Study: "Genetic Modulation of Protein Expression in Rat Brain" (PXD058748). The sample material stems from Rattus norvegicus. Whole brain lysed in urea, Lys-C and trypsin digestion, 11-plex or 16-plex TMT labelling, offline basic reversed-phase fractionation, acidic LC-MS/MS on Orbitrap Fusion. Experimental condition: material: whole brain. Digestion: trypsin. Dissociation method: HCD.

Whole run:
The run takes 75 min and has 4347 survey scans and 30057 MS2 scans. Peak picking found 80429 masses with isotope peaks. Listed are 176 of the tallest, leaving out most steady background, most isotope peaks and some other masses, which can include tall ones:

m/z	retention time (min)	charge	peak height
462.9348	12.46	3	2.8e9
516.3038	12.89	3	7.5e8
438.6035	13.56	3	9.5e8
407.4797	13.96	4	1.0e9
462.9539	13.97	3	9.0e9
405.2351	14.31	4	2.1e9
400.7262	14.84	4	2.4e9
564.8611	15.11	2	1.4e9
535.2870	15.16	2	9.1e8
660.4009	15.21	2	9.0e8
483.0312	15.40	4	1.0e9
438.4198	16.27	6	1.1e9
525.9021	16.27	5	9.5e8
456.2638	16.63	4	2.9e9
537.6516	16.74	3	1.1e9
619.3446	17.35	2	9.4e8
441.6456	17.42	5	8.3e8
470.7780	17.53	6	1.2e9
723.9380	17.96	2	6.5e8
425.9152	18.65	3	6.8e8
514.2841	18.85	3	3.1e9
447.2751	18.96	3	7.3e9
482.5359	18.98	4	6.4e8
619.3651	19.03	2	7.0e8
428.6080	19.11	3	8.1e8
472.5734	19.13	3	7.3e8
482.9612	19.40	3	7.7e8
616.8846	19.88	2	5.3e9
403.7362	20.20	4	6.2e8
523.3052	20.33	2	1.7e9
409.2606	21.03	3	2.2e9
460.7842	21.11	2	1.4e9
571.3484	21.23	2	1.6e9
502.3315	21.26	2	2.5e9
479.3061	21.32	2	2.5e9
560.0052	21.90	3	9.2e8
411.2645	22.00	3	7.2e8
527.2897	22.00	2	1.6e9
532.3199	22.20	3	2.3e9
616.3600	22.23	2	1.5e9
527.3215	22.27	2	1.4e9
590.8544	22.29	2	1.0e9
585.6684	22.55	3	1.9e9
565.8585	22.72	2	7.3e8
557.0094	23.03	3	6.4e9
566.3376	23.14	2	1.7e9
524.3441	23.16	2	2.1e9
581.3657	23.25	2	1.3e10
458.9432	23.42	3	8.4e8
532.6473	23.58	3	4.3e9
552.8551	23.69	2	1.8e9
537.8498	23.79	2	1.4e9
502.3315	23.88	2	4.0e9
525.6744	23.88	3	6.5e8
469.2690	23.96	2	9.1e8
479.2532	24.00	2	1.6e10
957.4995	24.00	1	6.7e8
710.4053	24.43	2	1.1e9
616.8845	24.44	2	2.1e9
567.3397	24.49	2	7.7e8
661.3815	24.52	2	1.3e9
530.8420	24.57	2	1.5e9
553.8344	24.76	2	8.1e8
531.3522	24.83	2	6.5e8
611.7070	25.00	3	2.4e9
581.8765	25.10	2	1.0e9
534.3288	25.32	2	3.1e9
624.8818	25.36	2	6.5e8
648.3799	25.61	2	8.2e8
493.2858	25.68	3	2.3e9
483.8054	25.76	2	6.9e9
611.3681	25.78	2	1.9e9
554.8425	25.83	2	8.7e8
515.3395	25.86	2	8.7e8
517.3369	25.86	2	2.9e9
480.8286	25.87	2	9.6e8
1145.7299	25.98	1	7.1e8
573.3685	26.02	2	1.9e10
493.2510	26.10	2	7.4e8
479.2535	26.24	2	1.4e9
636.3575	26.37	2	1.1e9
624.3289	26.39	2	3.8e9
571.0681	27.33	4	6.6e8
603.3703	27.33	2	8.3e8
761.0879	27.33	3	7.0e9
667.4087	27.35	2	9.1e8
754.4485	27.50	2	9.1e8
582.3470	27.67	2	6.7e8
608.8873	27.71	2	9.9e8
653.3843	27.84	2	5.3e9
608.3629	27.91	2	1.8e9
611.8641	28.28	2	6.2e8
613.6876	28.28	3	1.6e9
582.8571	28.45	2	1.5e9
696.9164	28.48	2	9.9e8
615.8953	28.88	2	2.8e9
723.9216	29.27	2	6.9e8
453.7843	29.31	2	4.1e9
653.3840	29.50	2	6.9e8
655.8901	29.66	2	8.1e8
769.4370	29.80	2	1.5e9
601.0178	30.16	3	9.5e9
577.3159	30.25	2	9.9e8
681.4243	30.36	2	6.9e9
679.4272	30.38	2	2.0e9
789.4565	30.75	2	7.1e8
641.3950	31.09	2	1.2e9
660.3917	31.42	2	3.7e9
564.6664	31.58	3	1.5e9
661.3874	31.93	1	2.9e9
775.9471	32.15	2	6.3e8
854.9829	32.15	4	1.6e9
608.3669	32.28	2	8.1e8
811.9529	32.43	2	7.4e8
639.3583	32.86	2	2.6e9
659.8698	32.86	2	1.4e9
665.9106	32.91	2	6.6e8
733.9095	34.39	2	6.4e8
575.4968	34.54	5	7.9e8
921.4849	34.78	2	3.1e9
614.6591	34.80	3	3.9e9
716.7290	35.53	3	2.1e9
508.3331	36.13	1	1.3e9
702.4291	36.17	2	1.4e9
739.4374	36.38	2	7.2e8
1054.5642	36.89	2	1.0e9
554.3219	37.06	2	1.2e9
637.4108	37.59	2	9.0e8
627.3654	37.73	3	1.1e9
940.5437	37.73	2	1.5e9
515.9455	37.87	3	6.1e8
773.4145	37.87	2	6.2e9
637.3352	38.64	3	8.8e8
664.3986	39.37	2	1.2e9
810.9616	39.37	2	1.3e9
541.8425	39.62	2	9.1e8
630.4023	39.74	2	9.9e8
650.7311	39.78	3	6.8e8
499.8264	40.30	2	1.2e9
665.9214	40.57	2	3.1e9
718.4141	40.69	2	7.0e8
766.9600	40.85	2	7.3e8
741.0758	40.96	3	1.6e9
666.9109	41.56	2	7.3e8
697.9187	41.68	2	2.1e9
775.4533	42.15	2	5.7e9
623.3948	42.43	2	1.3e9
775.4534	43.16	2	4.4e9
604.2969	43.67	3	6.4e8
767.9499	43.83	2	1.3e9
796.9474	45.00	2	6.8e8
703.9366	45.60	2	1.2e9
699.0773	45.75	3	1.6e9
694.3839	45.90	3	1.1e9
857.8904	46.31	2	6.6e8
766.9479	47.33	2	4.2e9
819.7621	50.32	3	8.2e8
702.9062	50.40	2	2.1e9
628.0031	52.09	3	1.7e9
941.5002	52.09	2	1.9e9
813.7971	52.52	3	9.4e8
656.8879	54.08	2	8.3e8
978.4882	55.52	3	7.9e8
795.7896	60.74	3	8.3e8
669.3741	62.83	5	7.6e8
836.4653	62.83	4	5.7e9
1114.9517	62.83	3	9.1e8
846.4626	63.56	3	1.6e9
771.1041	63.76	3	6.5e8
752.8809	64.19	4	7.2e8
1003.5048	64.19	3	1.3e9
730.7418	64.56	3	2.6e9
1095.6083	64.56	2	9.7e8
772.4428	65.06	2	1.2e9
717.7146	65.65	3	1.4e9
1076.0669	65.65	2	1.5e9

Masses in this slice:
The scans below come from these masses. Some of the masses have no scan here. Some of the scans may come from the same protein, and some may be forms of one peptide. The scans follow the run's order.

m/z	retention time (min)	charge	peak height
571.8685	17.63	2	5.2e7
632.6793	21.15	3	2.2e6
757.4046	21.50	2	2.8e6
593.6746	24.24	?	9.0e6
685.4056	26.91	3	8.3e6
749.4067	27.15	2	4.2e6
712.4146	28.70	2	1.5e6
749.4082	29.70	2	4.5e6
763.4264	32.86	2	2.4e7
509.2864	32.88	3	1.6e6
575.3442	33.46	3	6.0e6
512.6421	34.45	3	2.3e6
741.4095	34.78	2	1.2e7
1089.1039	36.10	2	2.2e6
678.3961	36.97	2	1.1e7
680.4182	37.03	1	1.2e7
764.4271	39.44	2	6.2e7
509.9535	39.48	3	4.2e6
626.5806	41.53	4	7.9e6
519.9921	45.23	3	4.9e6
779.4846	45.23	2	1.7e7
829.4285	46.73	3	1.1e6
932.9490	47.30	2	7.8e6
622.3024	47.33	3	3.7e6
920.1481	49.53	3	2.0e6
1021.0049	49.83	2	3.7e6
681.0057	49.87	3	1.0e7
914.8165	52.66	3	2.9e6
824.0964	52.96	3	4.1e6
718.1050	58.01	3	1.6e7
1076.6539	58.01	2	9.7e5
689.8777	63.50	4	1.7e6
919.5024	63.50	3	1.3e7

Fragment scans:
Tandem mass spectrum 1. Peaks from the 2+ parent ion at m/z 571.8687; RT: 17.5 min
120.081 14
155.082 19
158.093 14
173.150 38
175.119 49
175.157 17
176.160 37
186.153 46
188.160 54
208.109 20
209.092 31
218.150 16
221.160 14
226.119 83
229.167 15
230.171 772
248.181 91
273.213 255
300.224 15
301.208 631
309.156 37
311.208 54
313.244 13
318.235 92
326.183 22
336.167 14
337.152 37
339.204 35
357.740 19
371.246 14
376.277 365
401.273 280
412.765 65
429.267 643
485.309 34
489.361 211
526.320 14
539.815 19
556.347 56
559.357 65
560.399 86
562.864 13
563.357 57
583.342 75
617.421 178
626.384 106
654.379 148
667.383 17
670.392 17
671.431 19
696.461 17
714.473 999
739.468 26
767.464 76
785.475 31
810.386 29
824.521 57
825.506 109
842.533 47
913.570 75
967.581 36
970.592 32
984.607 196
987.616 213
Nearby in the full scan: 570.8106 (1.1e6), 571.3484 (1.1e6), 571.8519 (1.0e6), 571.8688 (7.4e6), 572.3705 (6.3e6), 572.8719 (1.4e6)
First choice: (tmt)-AQPGALK(tmt) (confidence 0.99)
Fragment matches:
  155.082 PG internal
  226.119 QP internal
  230.171 cleaved tag
  273.213 a1
  301.208 b1
  339.204 PGAL internal
  357.740 y5++
  376.277 y1
  401.273 a2
  429.267 b2
  489.361 y2
  526.320 b3
  560.399 y3
  562.864 p-H2O++
  563.357 p-NH3++
  583.342 b4
  617.421 y4
  626.384 a5
  654.379 b5
  714.473 y5
  739.468 a6
  767.464 b6
  825.506 y6-NH3
  842.533 y6

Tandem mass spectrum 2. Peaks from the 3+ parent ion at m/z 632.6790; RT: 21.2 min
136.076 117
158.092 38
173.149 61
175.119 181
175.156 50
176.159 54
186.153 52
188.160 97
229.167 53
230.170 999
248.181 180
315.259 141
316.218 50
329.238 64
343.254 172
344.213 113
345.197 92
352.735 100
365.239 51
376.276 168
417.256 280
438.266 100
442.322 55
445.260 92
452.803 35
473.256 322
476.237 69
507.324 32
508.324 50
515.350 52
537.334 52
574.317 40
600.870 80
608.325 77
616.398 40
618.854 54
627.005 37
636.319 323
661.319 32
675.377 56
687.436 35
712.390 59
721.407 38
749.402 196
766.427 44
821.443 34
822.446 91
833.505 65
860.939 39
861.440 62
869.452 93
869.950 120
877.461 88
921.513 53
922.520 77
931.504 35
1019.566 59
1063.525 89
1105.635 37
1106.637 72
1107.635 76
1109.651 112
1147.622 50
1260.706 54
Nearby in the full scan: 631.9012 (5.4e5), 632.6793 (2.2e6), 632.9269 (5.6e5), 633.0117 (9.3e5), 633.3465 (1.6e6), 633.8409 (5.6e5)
First choice: (tmt)-NEYLQADEATK(tmt)R (confidence 0.99)
Fragment matches:
  136.076 imm. Y
  158.092 y1-NH3
  175.119 y1
  230.170 cleaved tag
  316.218 a1
  344.213 b1
  352.735 y4++
  417.256 y5++
  445.260 a2
  473.256 b2
  515.350 y2-NH3
  574.317 y8++
  608.325 a3
  616.398 y3-NH3
  627.005 p-NH3+++
  636.319 b3
  687.436 y4-NH3
  712.390 y10++
  721.407 a4
  749.402 b4
  833.505 y5
  877.461 b5
  931.504 y6-NH3
  1019.566 y7
  1063.525 b7
  1147.622 y8
  1260.706 y9

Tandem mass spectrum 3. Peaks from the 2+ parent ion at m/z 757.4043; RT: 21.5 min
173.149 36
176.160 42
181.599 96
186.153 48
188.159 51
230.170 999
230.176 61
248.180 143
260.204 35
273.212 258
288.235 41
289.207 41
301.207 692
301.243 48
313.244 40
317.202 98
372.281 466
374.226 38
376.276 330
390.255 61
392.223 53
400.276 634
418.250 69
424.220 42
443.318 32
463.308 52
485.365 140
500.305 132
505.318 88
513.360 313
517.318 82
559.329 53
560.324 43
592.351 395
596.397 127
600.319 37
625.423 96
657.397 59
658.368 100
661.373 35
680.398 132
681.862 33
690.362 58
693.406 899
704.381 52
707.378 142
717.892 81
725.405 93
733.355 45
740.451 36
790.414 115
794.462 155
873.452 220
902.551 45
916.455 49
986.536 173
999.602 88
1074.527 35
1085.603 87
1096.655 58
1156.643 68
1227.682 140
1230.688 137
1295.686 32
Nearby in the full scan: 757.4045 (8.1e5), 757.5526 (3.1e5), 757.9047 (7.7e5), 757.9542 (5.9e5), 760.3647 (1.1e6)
First choice: (tmt)-AVLM(ox)M(ox)DSEK(tmt) (confidence 0.99)
Fragment matches:
  230.170 cleaved tag
  273.212 a1
  301.207 b1
  372.281 a2
  376.276 y1
  400.276 b2
  485.365 a3
  505.318 y2
  513.360 b3
  592.351 y3
  596.397 b4-CH4SO
  707.378 y4
  725.405 p-CH4SO++
  790.414 y5-CH4SO
  1074.527 b8-CH4SO

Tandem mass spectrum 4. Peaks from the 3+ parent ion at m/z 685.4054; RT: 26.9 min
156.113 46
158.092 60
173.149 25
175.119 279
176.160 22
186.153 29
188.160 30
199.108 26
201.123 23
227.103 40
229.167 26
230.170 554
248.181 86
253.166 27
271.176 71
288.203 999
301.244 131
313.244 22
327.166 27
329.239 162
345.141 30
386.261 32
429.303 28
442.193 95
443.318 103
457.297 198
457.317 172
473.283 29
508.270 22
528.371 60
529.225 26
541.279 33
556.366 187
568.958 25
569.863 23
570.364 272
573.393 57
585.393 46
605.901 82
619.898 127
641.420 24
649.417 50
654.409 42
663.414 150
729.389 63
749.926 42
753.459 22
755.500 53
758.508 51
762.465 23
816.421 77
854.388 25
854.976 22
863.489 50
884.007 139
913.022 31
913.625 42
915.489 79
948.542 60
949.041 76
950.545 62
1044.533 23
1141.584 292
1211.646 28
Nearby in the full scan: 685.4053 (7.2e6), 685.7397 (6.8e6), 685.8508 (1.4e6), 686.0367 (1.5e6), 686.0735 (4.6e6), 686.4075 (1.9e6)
First choice: (tmt)-VQVK(tmt)PEVSPTQDIR (confidence 0.99)
Fragment matches:
  158.092 y1-NH3
  175.119 y1
  199.108 PT internal
  227.103 PE internal
  230.170 cleaved tag
  271.176 y2-NH3
  288.203 y2
  301.244 a1
  327.166 PTQ internal
  329.239 b1
  345.141 TQD internal
  429.303 a2
  442.193 PTQD internal
  457.297 b2
  457.317 b4++
  528.371 a3
  556.366 b3
  570.364 b6++
  585.393 QVK(tmt) internal
  619.898 b7++
  654.409 b8-H2O++
  663.414 b8++
  729.389 y6
  749.926 y11++
  753.459 b10-H2O++
  762.465 b10++
  816.421 y7
  854.976 y13-NH3++
  863.489 y13++
  884.007 b12++
  913.625 b4
  915.489 y8
  1044.533 y9
  1141.584 y10

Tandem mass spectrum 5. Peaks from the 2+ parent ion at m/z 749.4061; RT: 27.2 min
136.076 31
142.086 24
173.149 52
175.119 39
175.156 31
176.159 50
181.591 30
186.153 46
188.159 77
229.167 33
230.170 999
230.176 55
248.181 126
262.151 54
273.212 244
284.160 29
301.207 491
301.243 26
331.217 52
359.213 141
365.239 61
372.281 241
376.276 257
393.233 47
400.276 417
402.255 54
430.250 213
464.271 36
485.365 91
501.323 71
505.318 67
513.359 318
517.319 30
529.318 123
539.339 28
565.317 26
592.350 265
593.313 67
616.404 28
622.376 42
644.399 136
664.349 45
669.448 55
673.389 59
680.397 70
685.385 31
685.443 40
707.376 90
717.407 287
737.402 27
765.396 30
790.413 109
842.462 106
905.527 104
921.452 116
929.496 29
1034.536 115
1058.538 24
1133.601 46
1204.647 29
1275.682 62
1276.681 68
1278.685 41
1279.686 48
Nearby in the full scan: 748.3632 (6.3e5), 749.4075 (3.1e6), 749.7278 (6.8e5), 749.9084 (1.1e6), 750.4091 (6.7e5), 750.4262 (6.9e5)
Relative to scan 3, this peptide measures about 16.00 Da lighter. Recurring here: that scan's b1, b2, b3, y1, y2, y3 and y4.
First choice: (tmt)-AVLMM(ox)DSEK(tmt) (confidence 0.98)
Fragment matches:
  230.170 cleaved tag
  273.212 a1
  301.207 b1
  372.281 a2
  376.276 y1
  400.276 b2
  485.365 a3
  505.318 y2
  513.359 b3
  592.350 y3
  616.404 a4
  644.399 b4
  707.376 y4
  717.407 p-CH4SO++
  790.413 y5-CH4SO
  842.462 b6-CH4SO
  921.452 y6-CH4SO
  929.496 b7-CH4SO
  1034.536 y7-CH4SO
  1058.538 b8-CH4SO
  1133.601 y8-CH4SO

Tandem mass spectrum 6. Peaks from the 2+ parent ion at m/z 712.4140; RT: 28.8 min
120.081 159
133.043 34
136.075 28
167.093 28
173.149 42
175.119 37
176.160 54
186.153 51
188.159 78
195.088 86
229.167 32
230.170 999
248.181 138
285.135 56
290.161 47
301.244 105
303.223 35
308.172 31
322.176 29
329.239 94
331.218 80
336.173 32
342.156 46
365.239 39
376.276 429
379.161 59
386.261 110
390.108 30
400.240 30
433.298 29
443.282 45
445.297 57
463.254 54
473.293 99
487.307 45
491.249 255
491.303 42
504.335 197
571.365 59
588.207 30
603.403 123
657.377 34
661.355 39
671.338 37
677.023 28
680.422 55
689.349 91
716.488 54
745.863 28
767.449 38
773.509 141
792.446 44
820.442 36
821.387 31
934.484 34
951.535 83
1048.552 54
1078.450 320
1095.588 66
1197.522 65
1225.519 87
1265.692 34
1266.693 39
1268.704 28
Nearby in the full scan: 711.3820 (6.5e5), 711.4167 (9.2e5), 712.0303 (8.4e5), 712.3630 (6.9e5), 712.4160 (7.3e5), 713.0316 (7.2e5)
First choice: (tmt)-VGSPSYLDK(tmt) (confidence 0.99)
Fragment matches:
  136.075 imm. Y
  230.170 cleaved tag
  301.244 a1
  329.239 b1
  376.276 y1
  386.261 b2
  445.297 a3
  473.293 b3
  491.303 y2
  657.377 b5
  767.449 y4
  792.446 a6
  820.442 b6
  951.535 y6
  1048.552 b8
  1095.588 y8
Apparently also in the isolation window: (tmt)-TC(cam)PTC(cam)NDFHGLVQK(tmt), charge 3, m/z 712.36; its peaks: b2 491.249, y2 504.335, y3 603.403, b4 689.349, y4 716.488, y5 773.509, b7 1078.450, b8 1225.519

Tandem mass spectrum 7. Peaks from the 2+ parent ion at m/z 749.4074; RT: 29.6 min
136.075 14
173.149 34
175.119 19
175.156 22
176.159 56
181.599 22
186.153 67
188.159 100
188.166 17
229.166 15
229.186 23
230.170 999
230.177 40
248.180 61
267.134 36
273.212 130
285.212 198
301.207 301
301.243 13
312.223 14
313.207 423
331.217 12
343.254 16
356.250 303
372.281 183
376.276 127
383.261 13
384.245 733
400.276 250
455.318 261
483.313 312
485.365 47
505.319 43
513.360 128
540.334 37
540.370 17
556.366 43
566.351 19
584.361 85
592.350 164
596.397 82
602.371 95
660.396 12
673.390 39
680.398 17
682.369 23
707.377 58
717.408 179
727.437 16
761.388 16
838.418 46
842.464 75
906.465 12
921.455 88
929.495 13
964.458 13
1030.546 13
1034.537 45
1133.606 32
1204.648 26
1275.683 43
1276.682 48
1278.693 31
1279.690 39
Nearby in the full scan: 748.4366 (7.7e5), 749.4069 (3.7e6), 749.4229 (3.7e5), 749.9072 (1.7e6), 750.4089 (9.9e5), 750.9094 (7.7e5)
The same precursor as scan 5, but 2 min later. A modification may sit on another residue here, which would move the fragments between the two sites. Recurring here: scan 5's b1, b2, b3, y1, y2, y3 and y4.
First choice: (tmt)-AVLM(ox)MDSEK(tmt) (confidence 0.99)
Fragment matches:
  230.170 cleaved tag
  273.212 a1
  301.207 b1
  372.281 a2
  376.276 y1
  400.276 b2
  485.365 a3
  505.319 y2
  513.360 b3
  592.350 y3
  596.397 b4-CH4SO
  660.396 b4
  707.377 y4
  717.408 p-CH4SO++
  727.437 b5-CH4SO
  838.418 y5
  842.464 b6-CH4SO
  906.465 b6
  921.455 y6-CH4SO
  929.495 b7-CH4SO
  1034.537 y7-CH4SO
  1133.606 y8-CH4SO

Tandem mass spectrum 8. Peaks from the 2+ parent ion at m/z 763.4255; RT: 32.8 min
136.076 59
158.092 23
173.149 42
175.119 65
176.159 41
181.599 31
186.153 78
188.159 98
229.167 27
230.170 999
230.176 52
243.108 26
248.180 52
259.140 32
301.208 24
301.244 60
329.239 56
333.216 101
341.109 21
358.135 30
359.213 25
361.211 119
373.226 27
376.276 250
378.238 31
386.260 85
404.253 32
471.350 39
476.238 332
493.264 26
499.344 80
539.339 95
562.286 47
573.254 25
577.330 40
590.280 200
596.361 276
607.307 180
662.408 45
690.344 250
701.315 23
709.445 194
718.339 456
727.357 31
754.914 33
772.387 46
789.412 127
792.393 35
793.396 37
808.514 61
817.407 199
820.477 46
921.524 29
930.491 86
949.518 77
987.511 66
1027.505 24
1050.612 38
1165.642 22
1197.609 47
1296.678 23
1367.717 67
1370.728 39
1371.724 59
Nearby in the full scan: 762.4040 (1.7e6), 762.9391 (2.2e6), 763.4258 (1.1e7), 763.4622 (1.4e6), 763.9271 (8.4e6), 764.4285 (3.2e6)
First choice: (tmt)-MDNQVLGYK(tmt) (confidence 0.99)
Fragment matches:
  136.076 imm. Y
  230.170 cleaved tag
  243.108 NQ internal
  333.216 a1
  358.135 DNQ internal
  361.211 b1
  376.276 y1
  476.238 b2
  539.339 y2
  562.286 a3
  573.254 b3-NH3
  590.280 b3
  596.361 y3
  690.344 a4
  701.315 b4-NH3
  709.445 y4
  718.339 b4
  754.914 p-NH3++
  789.412 a5
  808.514 y5
  817.407 b5
  930.491 b6
  987.511 b7
  1050.612 y7
  1165.642 y8

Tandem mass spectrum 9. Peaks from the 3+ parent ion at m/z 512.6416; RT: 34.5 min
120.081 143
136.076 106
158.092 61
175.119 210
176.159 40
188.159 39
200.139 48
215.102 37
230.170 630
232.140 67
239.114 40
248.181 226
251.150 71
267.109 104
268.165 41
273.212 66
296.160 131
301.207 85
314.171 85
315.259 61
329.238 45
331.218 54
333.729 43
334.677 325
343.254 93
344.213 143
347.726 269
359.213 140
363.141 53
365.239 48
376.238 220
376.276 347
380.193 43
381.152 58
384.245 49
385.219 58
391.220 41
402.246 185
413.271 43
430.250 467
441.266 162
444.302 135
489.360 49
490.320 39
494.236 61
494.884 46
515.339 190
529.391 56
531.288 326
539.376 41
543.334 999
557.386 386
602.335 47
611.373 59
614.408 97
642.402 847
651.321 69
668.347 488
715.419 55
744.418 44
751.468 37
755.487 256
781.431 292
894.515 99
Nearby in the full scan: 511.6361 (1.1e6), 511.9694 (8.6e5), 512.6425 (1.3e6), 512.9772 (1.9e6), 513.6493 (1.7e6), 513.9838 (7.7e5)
First choice: (tmt)-EALVIIHENIR (confidence 0.99)
Fragment matches:
  158.092 y1-NH3
  175.119 y1
  230.170 cleaved tag
  239.114 HE-CO internal
  251.150 IH internal
  267.109 HE internal
  331.218 a1
  334.677 y5++
  359.213 b1
  363.141 HEN-H2O internal
  380.193 IHE internal
  381.152 HEN internal
  385.219 y3-NH3
  391.220 y6++
  402.246 y3
  430.250 b2
  494.236 IHEN internal
  515.339 a3
  531.288 y4
  543.334 b3
  614.408 a4
  642.402 b4
  651.321 y5-NH3
  668.347 y5
  755.487 b5
  781.431 y6
  894.515 y7

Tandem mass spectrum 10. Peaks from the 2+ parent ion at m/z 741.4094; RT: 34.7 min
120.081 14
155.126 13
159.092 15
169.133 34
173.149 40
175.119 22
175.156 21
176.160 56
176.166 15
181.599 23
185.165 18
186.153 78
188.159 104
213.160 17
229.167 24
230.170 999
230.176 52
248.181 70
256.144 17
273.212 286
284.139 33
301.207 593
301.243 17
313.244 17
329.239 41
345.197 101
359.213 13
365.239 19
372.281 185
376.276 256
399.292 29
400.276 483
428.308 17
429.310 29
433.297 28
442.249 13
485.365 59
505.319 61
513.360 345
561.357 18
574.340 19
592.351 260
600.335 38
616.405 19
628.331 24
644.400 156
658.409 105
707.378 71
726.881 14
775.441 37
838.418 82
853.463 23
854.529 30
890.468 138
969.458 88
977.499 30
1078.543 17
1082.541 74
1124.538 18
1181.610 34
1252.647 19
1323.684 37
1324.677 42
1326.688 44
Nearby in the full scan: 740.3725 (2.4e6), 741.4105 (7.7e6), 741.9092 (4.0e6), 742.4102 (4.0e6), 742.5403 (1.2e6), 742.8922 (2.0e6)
Against scan 5, the neutral mass is about 15.99 Da lighter. Recurring here: scan 5's b1, b2, b3, b4, y1, y2, y3 and y4.
First choice: (tmt)-AVLMMDSEK(tmt) (confidence 0.99)
Fragment matches:
  185.165 VL-CO internal
  213.160 VL internal
  230.170 cleaved tag
  273.212 a1
  301.207 b1
  372.281 a2
  376.276 y1
  400.276 b2
  485.365 a3
  505.319 y2
  513.360 b3
  574.340 y3-H2O
  592.351 y3
  616.405 a4
  644.400 b4
  707.378 y4
  775.441 b5
  838.418 y5
  890.468 b6
  969.458 y6
  977.499 b7
  1082.541 y7
  1181.610 y8
Apparently also in the isolation window: (tmt)-DPWPVPQGK(tmt), charge 2, m/z 741.43; its peaks: y2 433.297, b2 442.249, y3 561.357, b3 628.331, y4 658.409, y6 854.529

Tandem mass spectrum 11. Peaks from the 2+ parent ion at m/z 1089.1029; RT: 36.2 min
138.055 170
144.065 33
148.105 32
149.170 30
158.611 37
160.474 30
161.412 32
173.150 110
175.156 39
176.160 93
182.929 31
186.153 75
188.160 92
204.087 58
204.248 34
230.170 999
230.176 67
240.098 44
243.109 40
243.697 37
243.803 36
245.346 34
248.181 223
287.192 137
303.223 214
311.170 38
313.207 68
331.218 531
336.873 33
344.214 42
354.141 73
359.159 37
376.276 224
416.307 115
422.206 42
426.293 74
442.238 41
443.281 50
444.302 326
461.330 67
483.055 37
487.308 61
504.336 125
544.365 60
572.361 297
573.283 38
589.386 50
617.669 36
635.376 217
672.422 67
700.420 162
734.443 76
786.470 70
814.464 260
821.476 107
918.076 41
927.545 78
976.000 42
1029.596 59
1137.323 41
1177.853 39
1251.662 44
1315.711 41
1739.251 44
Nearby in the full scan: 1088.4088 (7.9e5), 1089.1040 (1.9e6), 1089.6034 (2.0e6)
First choice: (tmt)-TIQQNITEQASVMQK(tmt) (confidence 0.99)
Fragment matches:
  230.170 cleaved tag
  243.109 QN internal
  303.223 a1
  331.218 b1
  359.159 TEQ internal
  376.276 y1
  416.307 a2
  426.293 b2-H2O
  444.302 b2
  487.308 y2-NH3
  504.336 y2
  544.365 a3
  572.361 b3
  635.376 y3
  672.422 a4
  700.420 b4
  734.443 y4
  786.470 a5
  814.464 b5
  821.476 y5
  927.545 b6

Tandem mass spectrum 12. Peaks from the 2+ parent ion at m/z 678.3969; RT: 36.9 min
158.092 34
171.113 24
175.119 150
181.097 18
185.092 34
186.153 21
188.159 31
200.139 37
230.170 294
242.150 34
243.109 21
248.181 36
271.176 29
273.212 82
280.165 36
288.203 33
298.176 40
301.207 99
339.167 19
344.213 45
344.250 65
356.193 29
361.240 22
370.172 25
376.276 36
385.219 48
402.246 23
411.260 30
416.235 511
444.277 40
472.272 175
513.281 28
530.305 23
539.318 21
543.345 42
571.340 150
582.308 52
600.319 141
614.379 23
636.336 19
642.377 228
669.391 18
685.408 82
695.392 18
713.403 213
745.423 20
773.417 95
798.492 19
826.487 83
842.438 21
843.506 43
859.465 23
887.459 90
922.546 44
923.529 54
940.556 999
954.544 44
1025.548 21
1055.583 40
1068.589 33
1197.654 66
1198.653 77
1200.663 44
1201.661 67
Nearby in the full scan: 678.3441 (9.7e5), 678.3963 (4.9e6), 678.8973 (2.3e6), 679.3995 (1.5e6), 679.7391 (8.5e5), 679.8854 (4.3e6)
First choice: (tmt)-ADPSILQNLR (confidence 0.99)
Fragment matches:
  158.092 y1-NH3
  175.119 y1
  185.092 PS internal
  230.170 cleaved tag
  242.150 LQ internal
  243.109 QN internal
  271.176 y2-NH3
  273.212 a1
  280.165 PSI-H2O internal
  288.203 y2
  298.176 PSI internal
  301.207 b1
  356.193 LQN internal
  385.219 y3-NH3
  402.246 y3
  411.260 PSIL internal
  416.235 b2
  530.305 y4
  539.318 PSILQ internal
  582.308 b4-H2O
  600.319 b4
  669.391 p-H2O++
  685.408 a5
  695.392 b5-H2O
  713.403 b5
  798.492 a6
  826.487 b6
  843.506 y7
  922.546 y8-H2O
  923.529 y8-NH3
  940.556 y8
  954.544 b7
  1055.583 y9
  1068.589 b8

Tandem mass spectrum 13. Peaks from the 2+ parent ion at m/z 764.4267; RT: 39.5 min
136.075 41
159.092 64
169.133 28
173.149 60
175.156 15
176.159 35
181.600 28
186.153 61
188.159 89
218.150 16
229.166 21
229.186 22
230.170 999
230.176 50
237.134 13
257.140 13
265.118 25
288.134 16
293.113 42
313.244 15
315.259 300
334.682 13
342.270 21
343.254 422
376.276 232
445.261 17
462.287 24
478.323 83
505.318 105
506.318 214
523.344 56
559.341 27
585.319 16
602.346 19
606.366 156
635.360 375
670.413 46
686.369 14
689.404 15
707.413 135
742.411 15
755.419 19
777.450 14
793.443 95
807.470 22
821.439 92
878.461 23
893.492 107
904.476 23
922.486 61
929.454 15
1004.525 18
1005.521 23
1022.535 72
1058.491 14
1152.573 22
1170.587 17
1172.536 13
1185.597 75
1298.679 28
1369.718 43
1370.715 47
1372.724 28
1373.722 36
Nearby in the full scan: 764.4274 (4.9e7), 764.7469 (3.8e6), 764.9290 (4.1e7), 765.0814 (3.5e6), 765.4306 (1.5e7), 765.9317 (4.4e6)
First choice: (tmt)-LYEWTTEK(tmt) (confidence 0.99)
Fragment matches:
  136.075 imm. Y
  159.092 imm. W
  230.170 cleaved tag
  265.118 YE-CO internal
  288.134 WT internal
  293.113 YE internal
  315.259 a1
  343.254 b1
  376.276 y1
  478.323 a2
  505.318 y2
  506.318 b2
  606.366 y3
  635.360 b3
  689.404 y4-H2O
  707.413 y4
  755.419 p-H2O++
  793.443 a4
  821.439 b4
  893.492 y5
  904.476 b5-H2O
  922.486 b5
  1004.525 y6-H2O
  1005.521 b6-H2O
  1022.535 y6
  1152.573 b7
  1185.597 y7

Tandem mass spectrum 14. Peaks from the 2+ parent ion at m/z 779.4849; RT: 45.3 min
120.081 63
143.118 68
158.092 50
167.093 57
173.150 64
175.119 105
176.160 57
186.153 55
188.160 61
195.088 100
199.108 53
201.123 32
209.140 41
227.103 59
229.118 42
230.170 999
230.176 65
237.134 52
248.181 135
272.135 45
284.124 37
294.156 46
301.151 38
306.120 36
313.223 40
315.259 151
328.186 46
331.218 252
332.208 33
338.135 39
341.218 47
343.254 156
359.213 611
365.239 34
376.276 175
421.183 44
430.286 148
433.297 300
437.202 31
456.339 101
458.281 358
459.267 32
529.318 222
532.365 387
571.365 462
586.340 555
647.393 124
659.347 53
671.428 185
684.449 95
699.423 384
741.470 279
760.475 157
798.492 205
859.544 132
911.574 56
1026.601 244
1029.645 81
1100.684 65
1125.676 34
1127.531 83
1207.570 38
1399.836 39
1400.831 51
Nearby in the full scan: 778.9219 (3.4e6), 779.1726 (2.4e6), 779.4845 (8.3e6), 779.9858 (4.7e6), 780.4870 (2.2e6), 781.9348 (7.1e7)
First choice: (tmt)-EVAGIVLDVGK(tmt) (confidence 0.99)
Fragment matches:
  201.123 LD-CO internal
  229.118 LD internal
  230.170 cleaved tag
  328.186 VLD internal
  331.218 a1
  341.218 VAGI internal
  359.213 b1
  376.276 y1
  430.286 a2
  433.297 y2
  458.281 b2
  529.318 b3
  532.365 y3
  586.340 b4
  647.393 y4
  671.428 a5
  699.423 b5
  760.475 y5
  798.492 b6
  859.544 y6
  911.574 b7
  1026.601 b8
  1029.645 y8
  1100.684 y9
  1125.676 b9

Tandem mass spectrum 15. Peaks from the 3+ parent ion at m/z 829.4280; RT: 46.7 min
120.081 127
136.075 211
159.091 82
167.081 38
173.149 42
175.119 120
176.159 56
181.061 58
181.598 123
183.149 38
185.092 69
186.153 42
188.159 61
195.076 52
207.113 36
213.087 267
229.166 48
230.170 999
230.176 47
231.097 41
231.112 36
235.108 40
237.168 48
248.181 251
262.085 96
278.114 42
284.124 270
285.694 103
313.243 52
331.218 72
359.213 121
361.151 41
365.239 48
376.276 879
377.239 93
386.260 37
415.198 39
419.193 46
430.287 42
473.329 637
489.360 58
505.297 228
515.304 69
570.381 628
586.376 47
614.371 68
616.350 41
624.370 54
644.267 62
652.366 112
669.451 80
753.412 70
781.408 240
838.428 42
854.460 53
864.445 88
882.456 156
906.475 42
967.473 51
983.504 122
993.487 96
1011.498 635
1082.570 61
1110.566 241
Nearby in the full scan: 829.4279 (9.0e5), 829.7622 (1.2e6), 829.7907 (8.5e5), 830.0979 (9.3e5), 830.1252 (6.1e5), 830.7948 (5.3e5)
First choice: (tmt)-FQFETEVPDAYNM(ox)VPPK(tmt) (confidence 0.99)
Fragment matches:
  120.081 imm. F
  136.075 imm. Y
  185.092 PD-CO internal
  207.113 AY-CO internal
  213.087 PD internal
  230.170 cleaved tag
  231.097 ET internal
  235.108 AY internal
  237.168 y2++
  262.085 NM(ox) internal
  278.114 YN internal
  284.124 PDA internal
  285.694 y3++
  361.151 NM(ox)V internal
  376.276 y1
  377.239 b1
  473.329 y2
  505.297 b2
  570.381 y3
  624.370 a3
  652.366 b3
  669.451 y4
  753.412 a4
  781.408 b4
  854.460 a5
  864.445 b5-H2O
  882.456 b5
  983.504 a6
  993.487 b6-H2O
  1011.498 b6
  1082.570 a7
  1110.566 b7

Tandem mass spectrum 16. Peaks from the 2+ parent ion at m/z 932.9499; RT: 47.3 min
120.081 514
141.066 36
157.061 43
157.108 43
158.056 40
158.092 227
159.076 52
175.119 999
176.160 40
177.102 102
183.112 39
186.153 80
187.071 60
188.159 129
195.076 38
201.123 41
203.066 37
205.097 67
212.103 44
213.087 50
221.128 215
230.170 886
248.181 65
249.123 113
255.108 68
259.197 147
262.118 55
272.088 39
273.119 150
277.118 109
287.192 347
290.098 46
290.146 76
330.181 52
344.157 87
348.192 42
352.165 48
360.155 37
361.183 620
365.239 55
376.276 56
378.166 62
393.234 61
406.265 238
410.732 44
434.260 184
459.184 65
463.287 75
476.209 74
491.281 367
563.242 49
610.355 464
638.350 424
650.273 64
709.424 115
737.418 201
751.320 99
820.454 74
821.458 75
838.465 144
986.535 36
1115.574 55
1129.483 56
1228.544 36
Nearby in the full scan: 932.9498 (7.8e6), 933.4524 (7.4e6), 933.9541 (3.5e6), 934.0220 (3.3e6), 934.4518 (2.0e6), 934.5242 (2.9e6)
First choice: (tmt)-GFGFVTFETSSDADR (confidence 0.99)
Fragment matches:
  120.081 imm. F
  157.108 y1-H2O
  158.092 y1-NH3
  159.076 DA-CO internal
  175.119 y1
  177.102 FG-CO internal
  183.112 VT-H2O internal
  187.071 DA internal
  201.123 VT internal
  203.066 SD internal
  205.097 FG internal
  221.128 TF-CO internal
  230.170 cleaved tag
  249.123 TF internal
  259.197 a1
  272.088 SSD-H2O internal
  273.119 y2-NH3
  277.118 FE internal
  287.192 b1
  290.098 SSD internal
  290.146 y2
  330.181 FVT-H2O internal
  344.157 y3-NH3
  348.192 FVT internal
  352.165 FGF internal
  360.155 TFE-H2O internal
  361.183 y3
  378.166 TFE internal
  406.265 a2
  434.260 b2
  459.184 y4-NH3
  463.287 a3
  476.209 y4
  491.281 b3
  563.242 y5
  610.355 a4
  638.350 b4
  650.273 y6
  709.424 a5
  737.418 b5
  751.320 y7
  820.454 b6-H2O
  821.458 b6-H2O isotope
  838.465 b6

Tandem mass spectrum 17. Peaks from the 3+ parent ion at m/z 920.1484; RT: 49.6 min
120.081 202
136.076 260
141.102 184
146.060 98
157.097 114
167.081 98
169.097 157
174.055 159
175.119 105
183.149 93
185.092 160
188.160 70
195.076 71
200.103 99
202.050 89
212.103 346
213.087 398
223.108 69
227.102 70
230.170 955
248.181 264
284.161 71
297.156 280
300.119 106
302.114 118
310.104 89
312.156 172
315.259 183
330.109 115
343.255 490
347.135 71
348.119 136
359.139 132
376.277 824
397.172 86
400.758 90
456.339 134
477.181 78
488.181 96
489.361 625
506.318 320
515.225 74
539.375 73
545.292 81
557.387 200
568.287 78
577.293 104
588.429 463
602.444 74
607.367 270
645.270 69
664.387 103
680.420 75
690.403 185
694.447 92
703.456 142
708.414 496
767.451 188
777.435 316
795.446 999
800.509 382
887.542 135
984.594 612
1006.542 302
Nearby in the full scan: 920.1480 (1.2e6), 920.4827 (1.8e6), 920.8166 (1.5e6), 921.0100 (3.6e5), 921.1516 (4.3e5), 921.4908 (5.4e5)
First choice: (tmt)-LYTTSPNM(ox)EESYLPSPDVLK(tmt) (confidence 0.99)
Fragment matches:
  136.076 imm. Y
  157.097 SP-CO internal
  167.081 SP-H2O internal
  185.092 SP internal
  212.103 PN internal
  213.087 PD internal
  230.170 cleaved tag
  300.119 SPD internal
  312.156 PDV internal
  315.259 a1
  343.255 b1
  359.139 PNM(ox) internal
  376.277 y1
  397.172 PSPD internal
  400.758 y5++
  488.181 PNM(ox)E internal
  489.361 y2
  506.318 b2
  588.429 y3
  607.367 b3
  680.420 a4
  690.403 b4-H2O
  703.456 y4
  708.414 b4
  767.451 a5
  777.435 b5-H2O
  795.446 b5
  800.509 y5
  887.542 y6
  984.594 y7
  1006.542 b7

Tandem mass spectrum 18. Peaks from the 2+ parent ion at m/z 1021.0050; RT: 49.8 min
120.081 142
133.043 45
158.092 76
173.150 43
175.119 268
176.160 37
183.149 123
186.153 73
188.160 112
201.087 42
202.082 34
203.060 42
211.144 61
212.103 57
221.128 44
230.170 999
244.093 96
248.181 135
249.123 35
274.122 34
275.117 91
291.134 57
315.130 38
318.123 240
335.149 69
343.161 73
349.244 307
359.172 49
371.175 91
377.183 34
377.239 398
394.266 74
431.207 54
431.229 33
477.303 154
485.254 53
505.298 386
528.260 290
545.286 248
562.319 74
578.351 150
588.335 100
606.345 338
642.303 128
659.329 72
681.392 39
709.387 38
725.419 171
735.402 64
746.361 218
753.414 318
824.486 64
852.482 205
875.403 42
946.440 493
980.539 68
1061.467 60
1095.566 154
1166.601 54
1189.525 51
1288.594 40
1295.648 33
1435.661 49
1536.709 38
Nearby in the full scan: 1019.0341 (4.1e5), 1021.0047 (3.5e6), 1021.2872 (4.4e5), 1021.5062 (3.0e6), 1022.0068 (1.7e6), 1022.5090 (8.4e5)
First choice: (tmt)-FQTFVQDAESNPLC(cam)R (confidence 0.99)
Fragment matches:
  120.081 imm. F
  133.043 imm. C(cam)
  158.092 y1-NH3
  175.119 y1
  183.149 PL-CO internal
  201.087 AE internal
  202.082 SN internal
  211.144 PL internal
  212.103 NP internal
  221.128 TF-CO internal
  230.170 cleaved tag
  244.093 QD internal
  249.123 TF internal
  274.122 LC(cam) internal
  315.130 QDA internal
  318.123 y2-NH3
  335.149 y2
  343.161 VQD internal
  349.244 a1
  359.172 QTF-H2O internal
  371.175 PLC(cam) internal
  377.183 QTF internal
  377.239 b1
  431.207 y3-NH3
  477.303 a2
  505.298 b2
  528.260 y4-NH3
  545.286 y4
  578.351 a3
  588.335 b3-H2O
  606.345 b3
  642.303 y5-NH3
  659.329 y5
  725.419 a4
  735.402 b4-H2O
  746.361 y6
  753.414 b4
  824.486 a5
  852.482 b5
  875.403 y7
  946.440 y8
  980.539 b6
  1061.467 y9
  1095.566 b7
  1166.601 b8
  1189.525 y10
  1288.594 y11
  1295.648 b9
  1435.661 y12
  1536.709 y13

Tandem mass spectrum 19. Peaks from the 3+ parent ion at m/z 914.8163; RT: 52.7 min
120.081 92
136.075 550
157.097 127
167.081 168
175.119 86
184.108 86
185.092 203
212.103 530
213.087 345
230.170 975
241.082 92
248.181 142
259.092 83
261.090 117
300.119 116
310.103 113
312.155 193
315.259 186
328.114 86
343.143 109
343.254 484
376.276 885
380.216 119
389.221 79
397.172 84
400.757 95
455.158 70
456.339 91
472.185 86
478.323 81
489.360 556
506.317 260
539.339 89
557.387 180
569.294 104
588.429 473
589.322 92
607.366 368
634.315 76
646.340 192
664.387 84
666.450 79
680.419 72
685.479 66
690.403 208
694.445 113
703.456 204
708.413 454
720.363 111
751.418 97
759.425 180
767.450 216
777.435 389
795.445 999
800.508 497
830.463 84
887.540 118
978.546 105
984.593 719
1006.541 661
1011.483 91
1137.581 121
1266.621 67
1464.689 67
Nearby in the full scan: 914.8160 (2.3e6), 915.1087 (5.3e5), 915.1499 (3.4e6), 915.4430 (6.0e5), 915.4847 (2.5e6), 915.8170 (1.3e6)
Relative to scan 17, the neutral mass is about 16.00 Da lighter. Recurring here: scan 17's y1, y2, y3, y4, y5, y5++, y6 and y7.
First choice: (tmt)-LYTTSPNMEESYLPSPDVLK(tmt) (confidence 0.99)
Fragment matches:
  136.075 imm. Y
  157.097 SP-CO internal
  167.081 SP-H2O internal
  184.108 PN-CO internal
  185.092 SP internal
  212.103 PN internal
  213.087 PD internal
  230.170 cleaved tag
  241.082 EE-H2O internal
  259.092 EE internal
  261.090 ME internal
  300.119 SPD internal
  312.155 PDV internal
  315.259 a1
  343.143 PNM internal
  343.254 b1
  376.276 y1
  397.172 PSPD internal
  400.757 y5++
  472.185 PNME internal
  478.323 a2
  489.360 y2
  506.317 b2
  588.429 y3
  607.366 b3
  680.419 a4
  690.403 b4-H2O
  703.456 y4
  708.413 b4
  767.450 a5
  777.435 b5-H2O
  795.445 b5
  800.508 y5
  887.540 y6
  978.546 a7
  984.593 y7
  1006.541 b7
  1137.581 b8
  1266.621 b9
  1464.689 b11-H2O

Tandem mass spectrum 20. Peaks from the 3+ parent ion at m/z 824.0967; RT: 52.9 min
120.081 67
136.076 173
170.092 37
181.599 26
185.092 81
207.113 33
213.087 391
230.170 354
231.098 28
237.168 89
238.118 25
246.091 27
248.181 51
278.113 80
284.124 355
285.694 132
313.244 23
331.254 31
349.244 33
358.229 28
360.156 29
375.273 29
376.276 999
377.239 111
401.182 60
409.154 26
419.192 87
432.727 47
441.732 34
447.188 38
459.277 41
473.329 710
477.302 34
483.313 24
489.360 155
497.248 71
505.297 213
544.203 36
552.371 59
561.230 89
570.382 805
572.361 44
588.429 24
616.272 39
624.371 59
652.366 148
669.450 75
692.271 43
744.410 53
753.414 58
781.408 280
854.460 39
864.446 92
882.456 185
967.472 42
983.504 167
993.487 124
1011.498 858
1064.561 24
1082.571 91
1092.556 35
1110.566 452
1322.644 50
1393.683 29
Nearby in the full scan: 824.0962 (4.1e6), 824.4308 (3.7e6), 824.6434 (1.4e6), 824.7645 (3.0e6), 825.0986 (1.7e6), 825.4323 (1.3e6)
Compared with scan 15, the neutral mass is about 15.99 Da lighter. The peaks in common include that scan's b6, b7, y1, y2, y2++, y3, y3++ and y4.
First choice: (tmt)-FQFETEVPDAYNMVPPK(tmt) (confidence 0.99)
Fragment matches:
  120.081 imm. F
  136.076 imm. Y
  185.092 PD-CO internal
  213.087 PD internal
  230.170 cleaved tag
  231.098 ET internal
  237.168 y2++
  246.091 NM internal
  278.113 YN internal
  284.124 PDA internal
  285.694 y3++
  349.244 a1
  376.276 y1
  377.239 b1
  409.154 YNM internal
  447.188 PDAY internal
  473.329 y2
  477.302 a2
  505.297 b2
  552.371 y3-H2O
  561.230 PDAYN internal
  570.382 y3
  624.371 a3
  652.366 b3
  669.450 y4
  692.271 PDAYNM internal
  753.414 a4
  781.408 b4
  854.460 a5
  864.446 b5-H2O
  882.456 b5
  983.504 y15++
  993.487 b6-H2O
  1011.498 b6
  1082.571 a7
  1092.556 b7-H2O
  1110.566 b7
  1322.644 b9
  1393.683 b10

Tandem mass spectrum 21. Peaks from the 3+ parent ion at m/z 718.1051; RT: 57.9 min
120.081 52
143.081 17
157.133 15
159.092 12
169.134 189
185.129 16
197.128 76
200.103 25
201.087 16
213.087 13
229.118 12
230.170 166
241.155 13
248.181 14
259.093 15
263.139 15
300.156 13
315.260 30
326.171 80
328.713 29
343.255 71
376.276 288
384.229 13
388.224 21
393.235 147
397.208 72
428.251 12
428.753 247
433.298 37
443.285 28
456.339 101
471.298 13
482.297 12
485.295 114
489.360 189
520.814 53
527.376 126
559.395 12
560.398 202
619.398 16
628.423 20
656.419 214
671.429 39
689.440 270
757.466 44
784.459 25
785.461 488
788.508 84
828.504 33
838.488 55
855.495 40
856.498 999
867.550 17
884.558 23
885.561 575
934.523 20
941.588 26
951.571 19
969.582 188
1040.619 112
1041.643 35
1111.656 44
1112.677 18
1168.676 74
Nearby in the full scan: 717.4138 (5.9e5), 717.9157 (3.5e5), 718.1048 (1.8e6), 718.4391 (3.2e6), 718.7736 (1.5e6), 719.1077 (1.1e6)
First choice: (tmt)-IIAEEAIAAGVPVEALK(tmt) (confidence 0.99)
Fragment matches:
  143.081 AA internal
  157.133 IA-CO internal
  169.134 VP-CO internal
  185.129 IA internal
  197.128 VP internal
  200.103 AAG internal
  201.087 AE internal
  229.118 VE internal
  230.170 cleaved tag
  259.093 EE internal
  300.156 VEA internal
  315.260 a1
  326.171 PVE internal
  343.255 b1
  376.276 y1
  397.208 PVEA internal
  443.285 y6++
  456.339 b2
  489.360 y2
  527.376 b3
  560.398 y3
  628.423 a4
  656.419 b4
  671.429 y4-H2O
  689.440 y4
  757.466 a5
  785.461 b5
  788.508 y5
  828.504 a6
  838.488 b6-H2O
  856.498 b6
  867.550 y6-H2O
  885.561 y6
  941.588 a7
  951.571 b7-H2O
  969.582 b7
  1040.619 b8
  1041.643 y8
  1111.656 b9
  1168.676 b10

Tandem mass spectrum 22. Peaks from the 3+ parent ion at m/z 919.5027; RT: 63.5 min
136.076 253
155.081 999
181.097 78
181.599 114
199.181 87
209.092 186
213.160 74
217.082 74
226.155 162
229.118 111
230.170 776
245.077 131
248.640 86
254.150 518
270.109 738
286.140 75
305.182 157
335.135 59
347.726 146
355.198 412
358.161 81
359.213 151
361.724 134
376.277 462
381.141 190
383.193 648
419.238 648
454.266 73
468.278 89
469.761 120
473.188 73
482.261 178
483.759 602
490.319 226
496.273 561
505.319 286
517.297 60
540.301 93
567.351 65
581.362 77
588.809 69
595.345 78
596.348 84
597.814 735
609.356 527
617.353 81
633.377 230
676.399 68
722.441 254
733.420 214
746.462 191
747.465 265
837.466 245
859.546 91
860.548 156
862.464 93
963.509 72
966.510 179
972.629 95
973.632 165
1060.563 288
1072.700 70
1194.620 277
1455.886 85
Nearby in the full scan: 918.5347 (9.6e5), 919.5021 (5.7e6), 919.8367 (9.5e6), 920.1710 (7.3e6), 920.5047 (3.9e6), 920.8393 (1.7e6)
First choice: (tmt)-EHLIDELDYILLPTEGWNK(tmt) (confidence 0.99)
Fragment matches:
  136.076 imm. Y
  217.082 DE-CO internal
  229.118 ID internal
  230.170 cleaved tag
  245.077 DE internal
  248.640 b2++
  305.182 b3++
  358.161 IDE internal
  359.213 b1
  361.724 b4++
  376.277 y1
  419.238 b5++
  468.278 a2
  473.188 DELD internal
  482.261 y6++
  483.759 b6++
  490.319 y2
  496.273 b2
  540.301 b7++
  581.362 a3
  588.809 b8-H2O++
  597.814 b8++
  609.356 b3
  676.399 y3
  722.441 b4
  733.420 y4
  837.466 b5
  862.464 y5
  963.509 y6
  966.510 b6
  1060.563 y7
  1194.620 b8

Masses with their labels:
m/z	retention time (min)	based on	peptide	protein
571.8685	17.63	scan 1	(tmt)-AQPGALK(tmt)	Acsf2
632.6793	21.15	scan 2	(tmt)-NEYLQADEATK(tmt)R	Rnf14
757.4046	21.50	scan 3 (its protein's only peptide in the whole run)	(tmt)-AVLM(ox)M(ox)DSEK(tmt)	Nedd4 (rests on one peptide)
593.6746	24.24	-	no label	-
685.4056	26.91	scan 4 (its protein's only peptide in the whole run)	(tmt)-VQVK(tmt)PEVSPTQDIR	Rbck1 (rests on one peptide)
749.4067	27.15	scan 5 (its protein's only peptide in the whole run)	(tmt)-AVLMM(ox)DSEK(tmt)	Nedd4 (rests on one peptide)
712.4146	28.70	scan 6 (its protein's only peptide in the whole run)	(tmt)-VGSPSYLDK(tmt)	Mapk4 (rests on one peptide)
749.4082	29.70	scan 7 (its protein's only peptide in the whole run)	(tmt)-AVLM(ox)MDSEK(tmt)	Nedd4 (rests on one peptide)
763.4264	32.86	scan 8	(tmt)-MDNQVLGYK(tmt)	Dmtn
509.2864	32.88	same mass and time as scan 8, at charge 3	(tmt)-MDNQVLGYK(tmt)	Dmtn
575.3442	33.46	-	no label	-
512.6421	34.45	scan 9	(tmt)-EALVIIHENIR	Acsf2
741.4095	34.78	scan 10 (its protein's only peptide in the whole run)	(tmt)-AVLMMDSEK(tmt)	Nedd4 (rests on one peptide)
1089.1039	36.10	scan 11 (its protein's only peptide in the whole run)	(tmt)-TIQQNITEQASVMQK(tmt)	Vcpip1 (rests on one peptide)
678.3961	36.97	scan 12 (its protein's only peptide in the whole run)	(tmt)-ADPSILQNLR	Ccdc93 (rests on one peptide)
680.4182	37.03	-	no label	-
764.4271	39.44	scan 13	(tmt)-LYEWTTEK(tmt)	Ddb1
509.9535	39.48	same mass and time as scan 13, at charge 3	(tmt)-LYEWTTEK(tmt)	Ddb1
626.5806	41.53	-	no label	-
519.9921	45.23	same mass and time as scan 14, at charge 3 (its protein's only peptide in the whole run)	(tmt)-EVAGIVLDVGK(tmt)	Cryzl1 (rests on one peptide)
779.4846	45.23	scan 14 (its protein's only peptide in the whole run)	(tmt)-EVAGIVLDVGK(tmt)	Cryzl1 (rests on one peptide)
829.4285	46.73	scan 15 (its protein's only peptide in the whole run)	(tmt)-FQFETEVPDAYNM(ox)VPPK(tmt)	Ube2f (rests on one peptide)
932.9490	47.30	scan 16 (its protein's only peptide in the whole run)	(tmt)-GFGFVTFETSSDADR	Rbfox3 (rests on one peptide)
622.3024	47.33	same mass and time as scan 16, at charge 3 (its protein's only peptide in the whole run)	(tmt)-GFGFVTFETSSDADR	Rbfox3 (rests on one peptide)
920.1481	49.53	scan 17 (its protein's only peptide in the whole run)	(tmt)-LYTTSPNM(ox)EESYLPSPDVLK(tmt)	Plcl2 (rests on one peptide)
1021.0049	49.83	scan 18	(tmt)-FQTFVQDAESNPLC(cam)R	Arhgef12
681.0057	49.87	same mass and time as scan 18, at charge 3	(tmt)-FQTFVQDAESNPLC(cam)R	Arhgef12
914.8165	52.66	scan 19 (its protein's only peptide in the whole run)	(tmt)-LYTTSPNMEESYLPSPDVLK(tmt)	Plcl2 (rests on one peptide)
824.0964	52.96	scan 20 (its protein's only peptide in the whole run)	(tmt)-FQFETEVPDAYNMVPPK(tmt)	Ube2f (rests on one peptide)
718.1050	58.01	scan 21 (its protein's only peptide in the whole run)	(tmt)-IIAEEAIAAGVPVEALK(tmt)	a variant or close relative of Gucy1a1 (rests on one peptide)
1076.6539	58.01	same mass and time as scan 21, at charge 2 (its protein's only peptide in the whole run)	(tmt)-IIAEEAIAAGVPVEALK(tmt)	a variant or close relative of Gucy1a1 (rests on one peptide)
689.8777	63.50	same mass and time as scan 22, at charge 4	(tmt)-EHLIDELDYILLPTEGWNK(tmt)	Usp15
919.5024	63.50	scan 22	(tmt)-EHLIDELDYILLPTEGWNK(tmt)	Usp15

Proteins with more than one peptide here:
- Scans 1 and 9: 2 peptides of Medium-chain acyl-CoA ligase ACSF2, mitochondrial (Acsf2, Q499N5). These scans cover residues 89-99 and 200-206 of its 615 residues.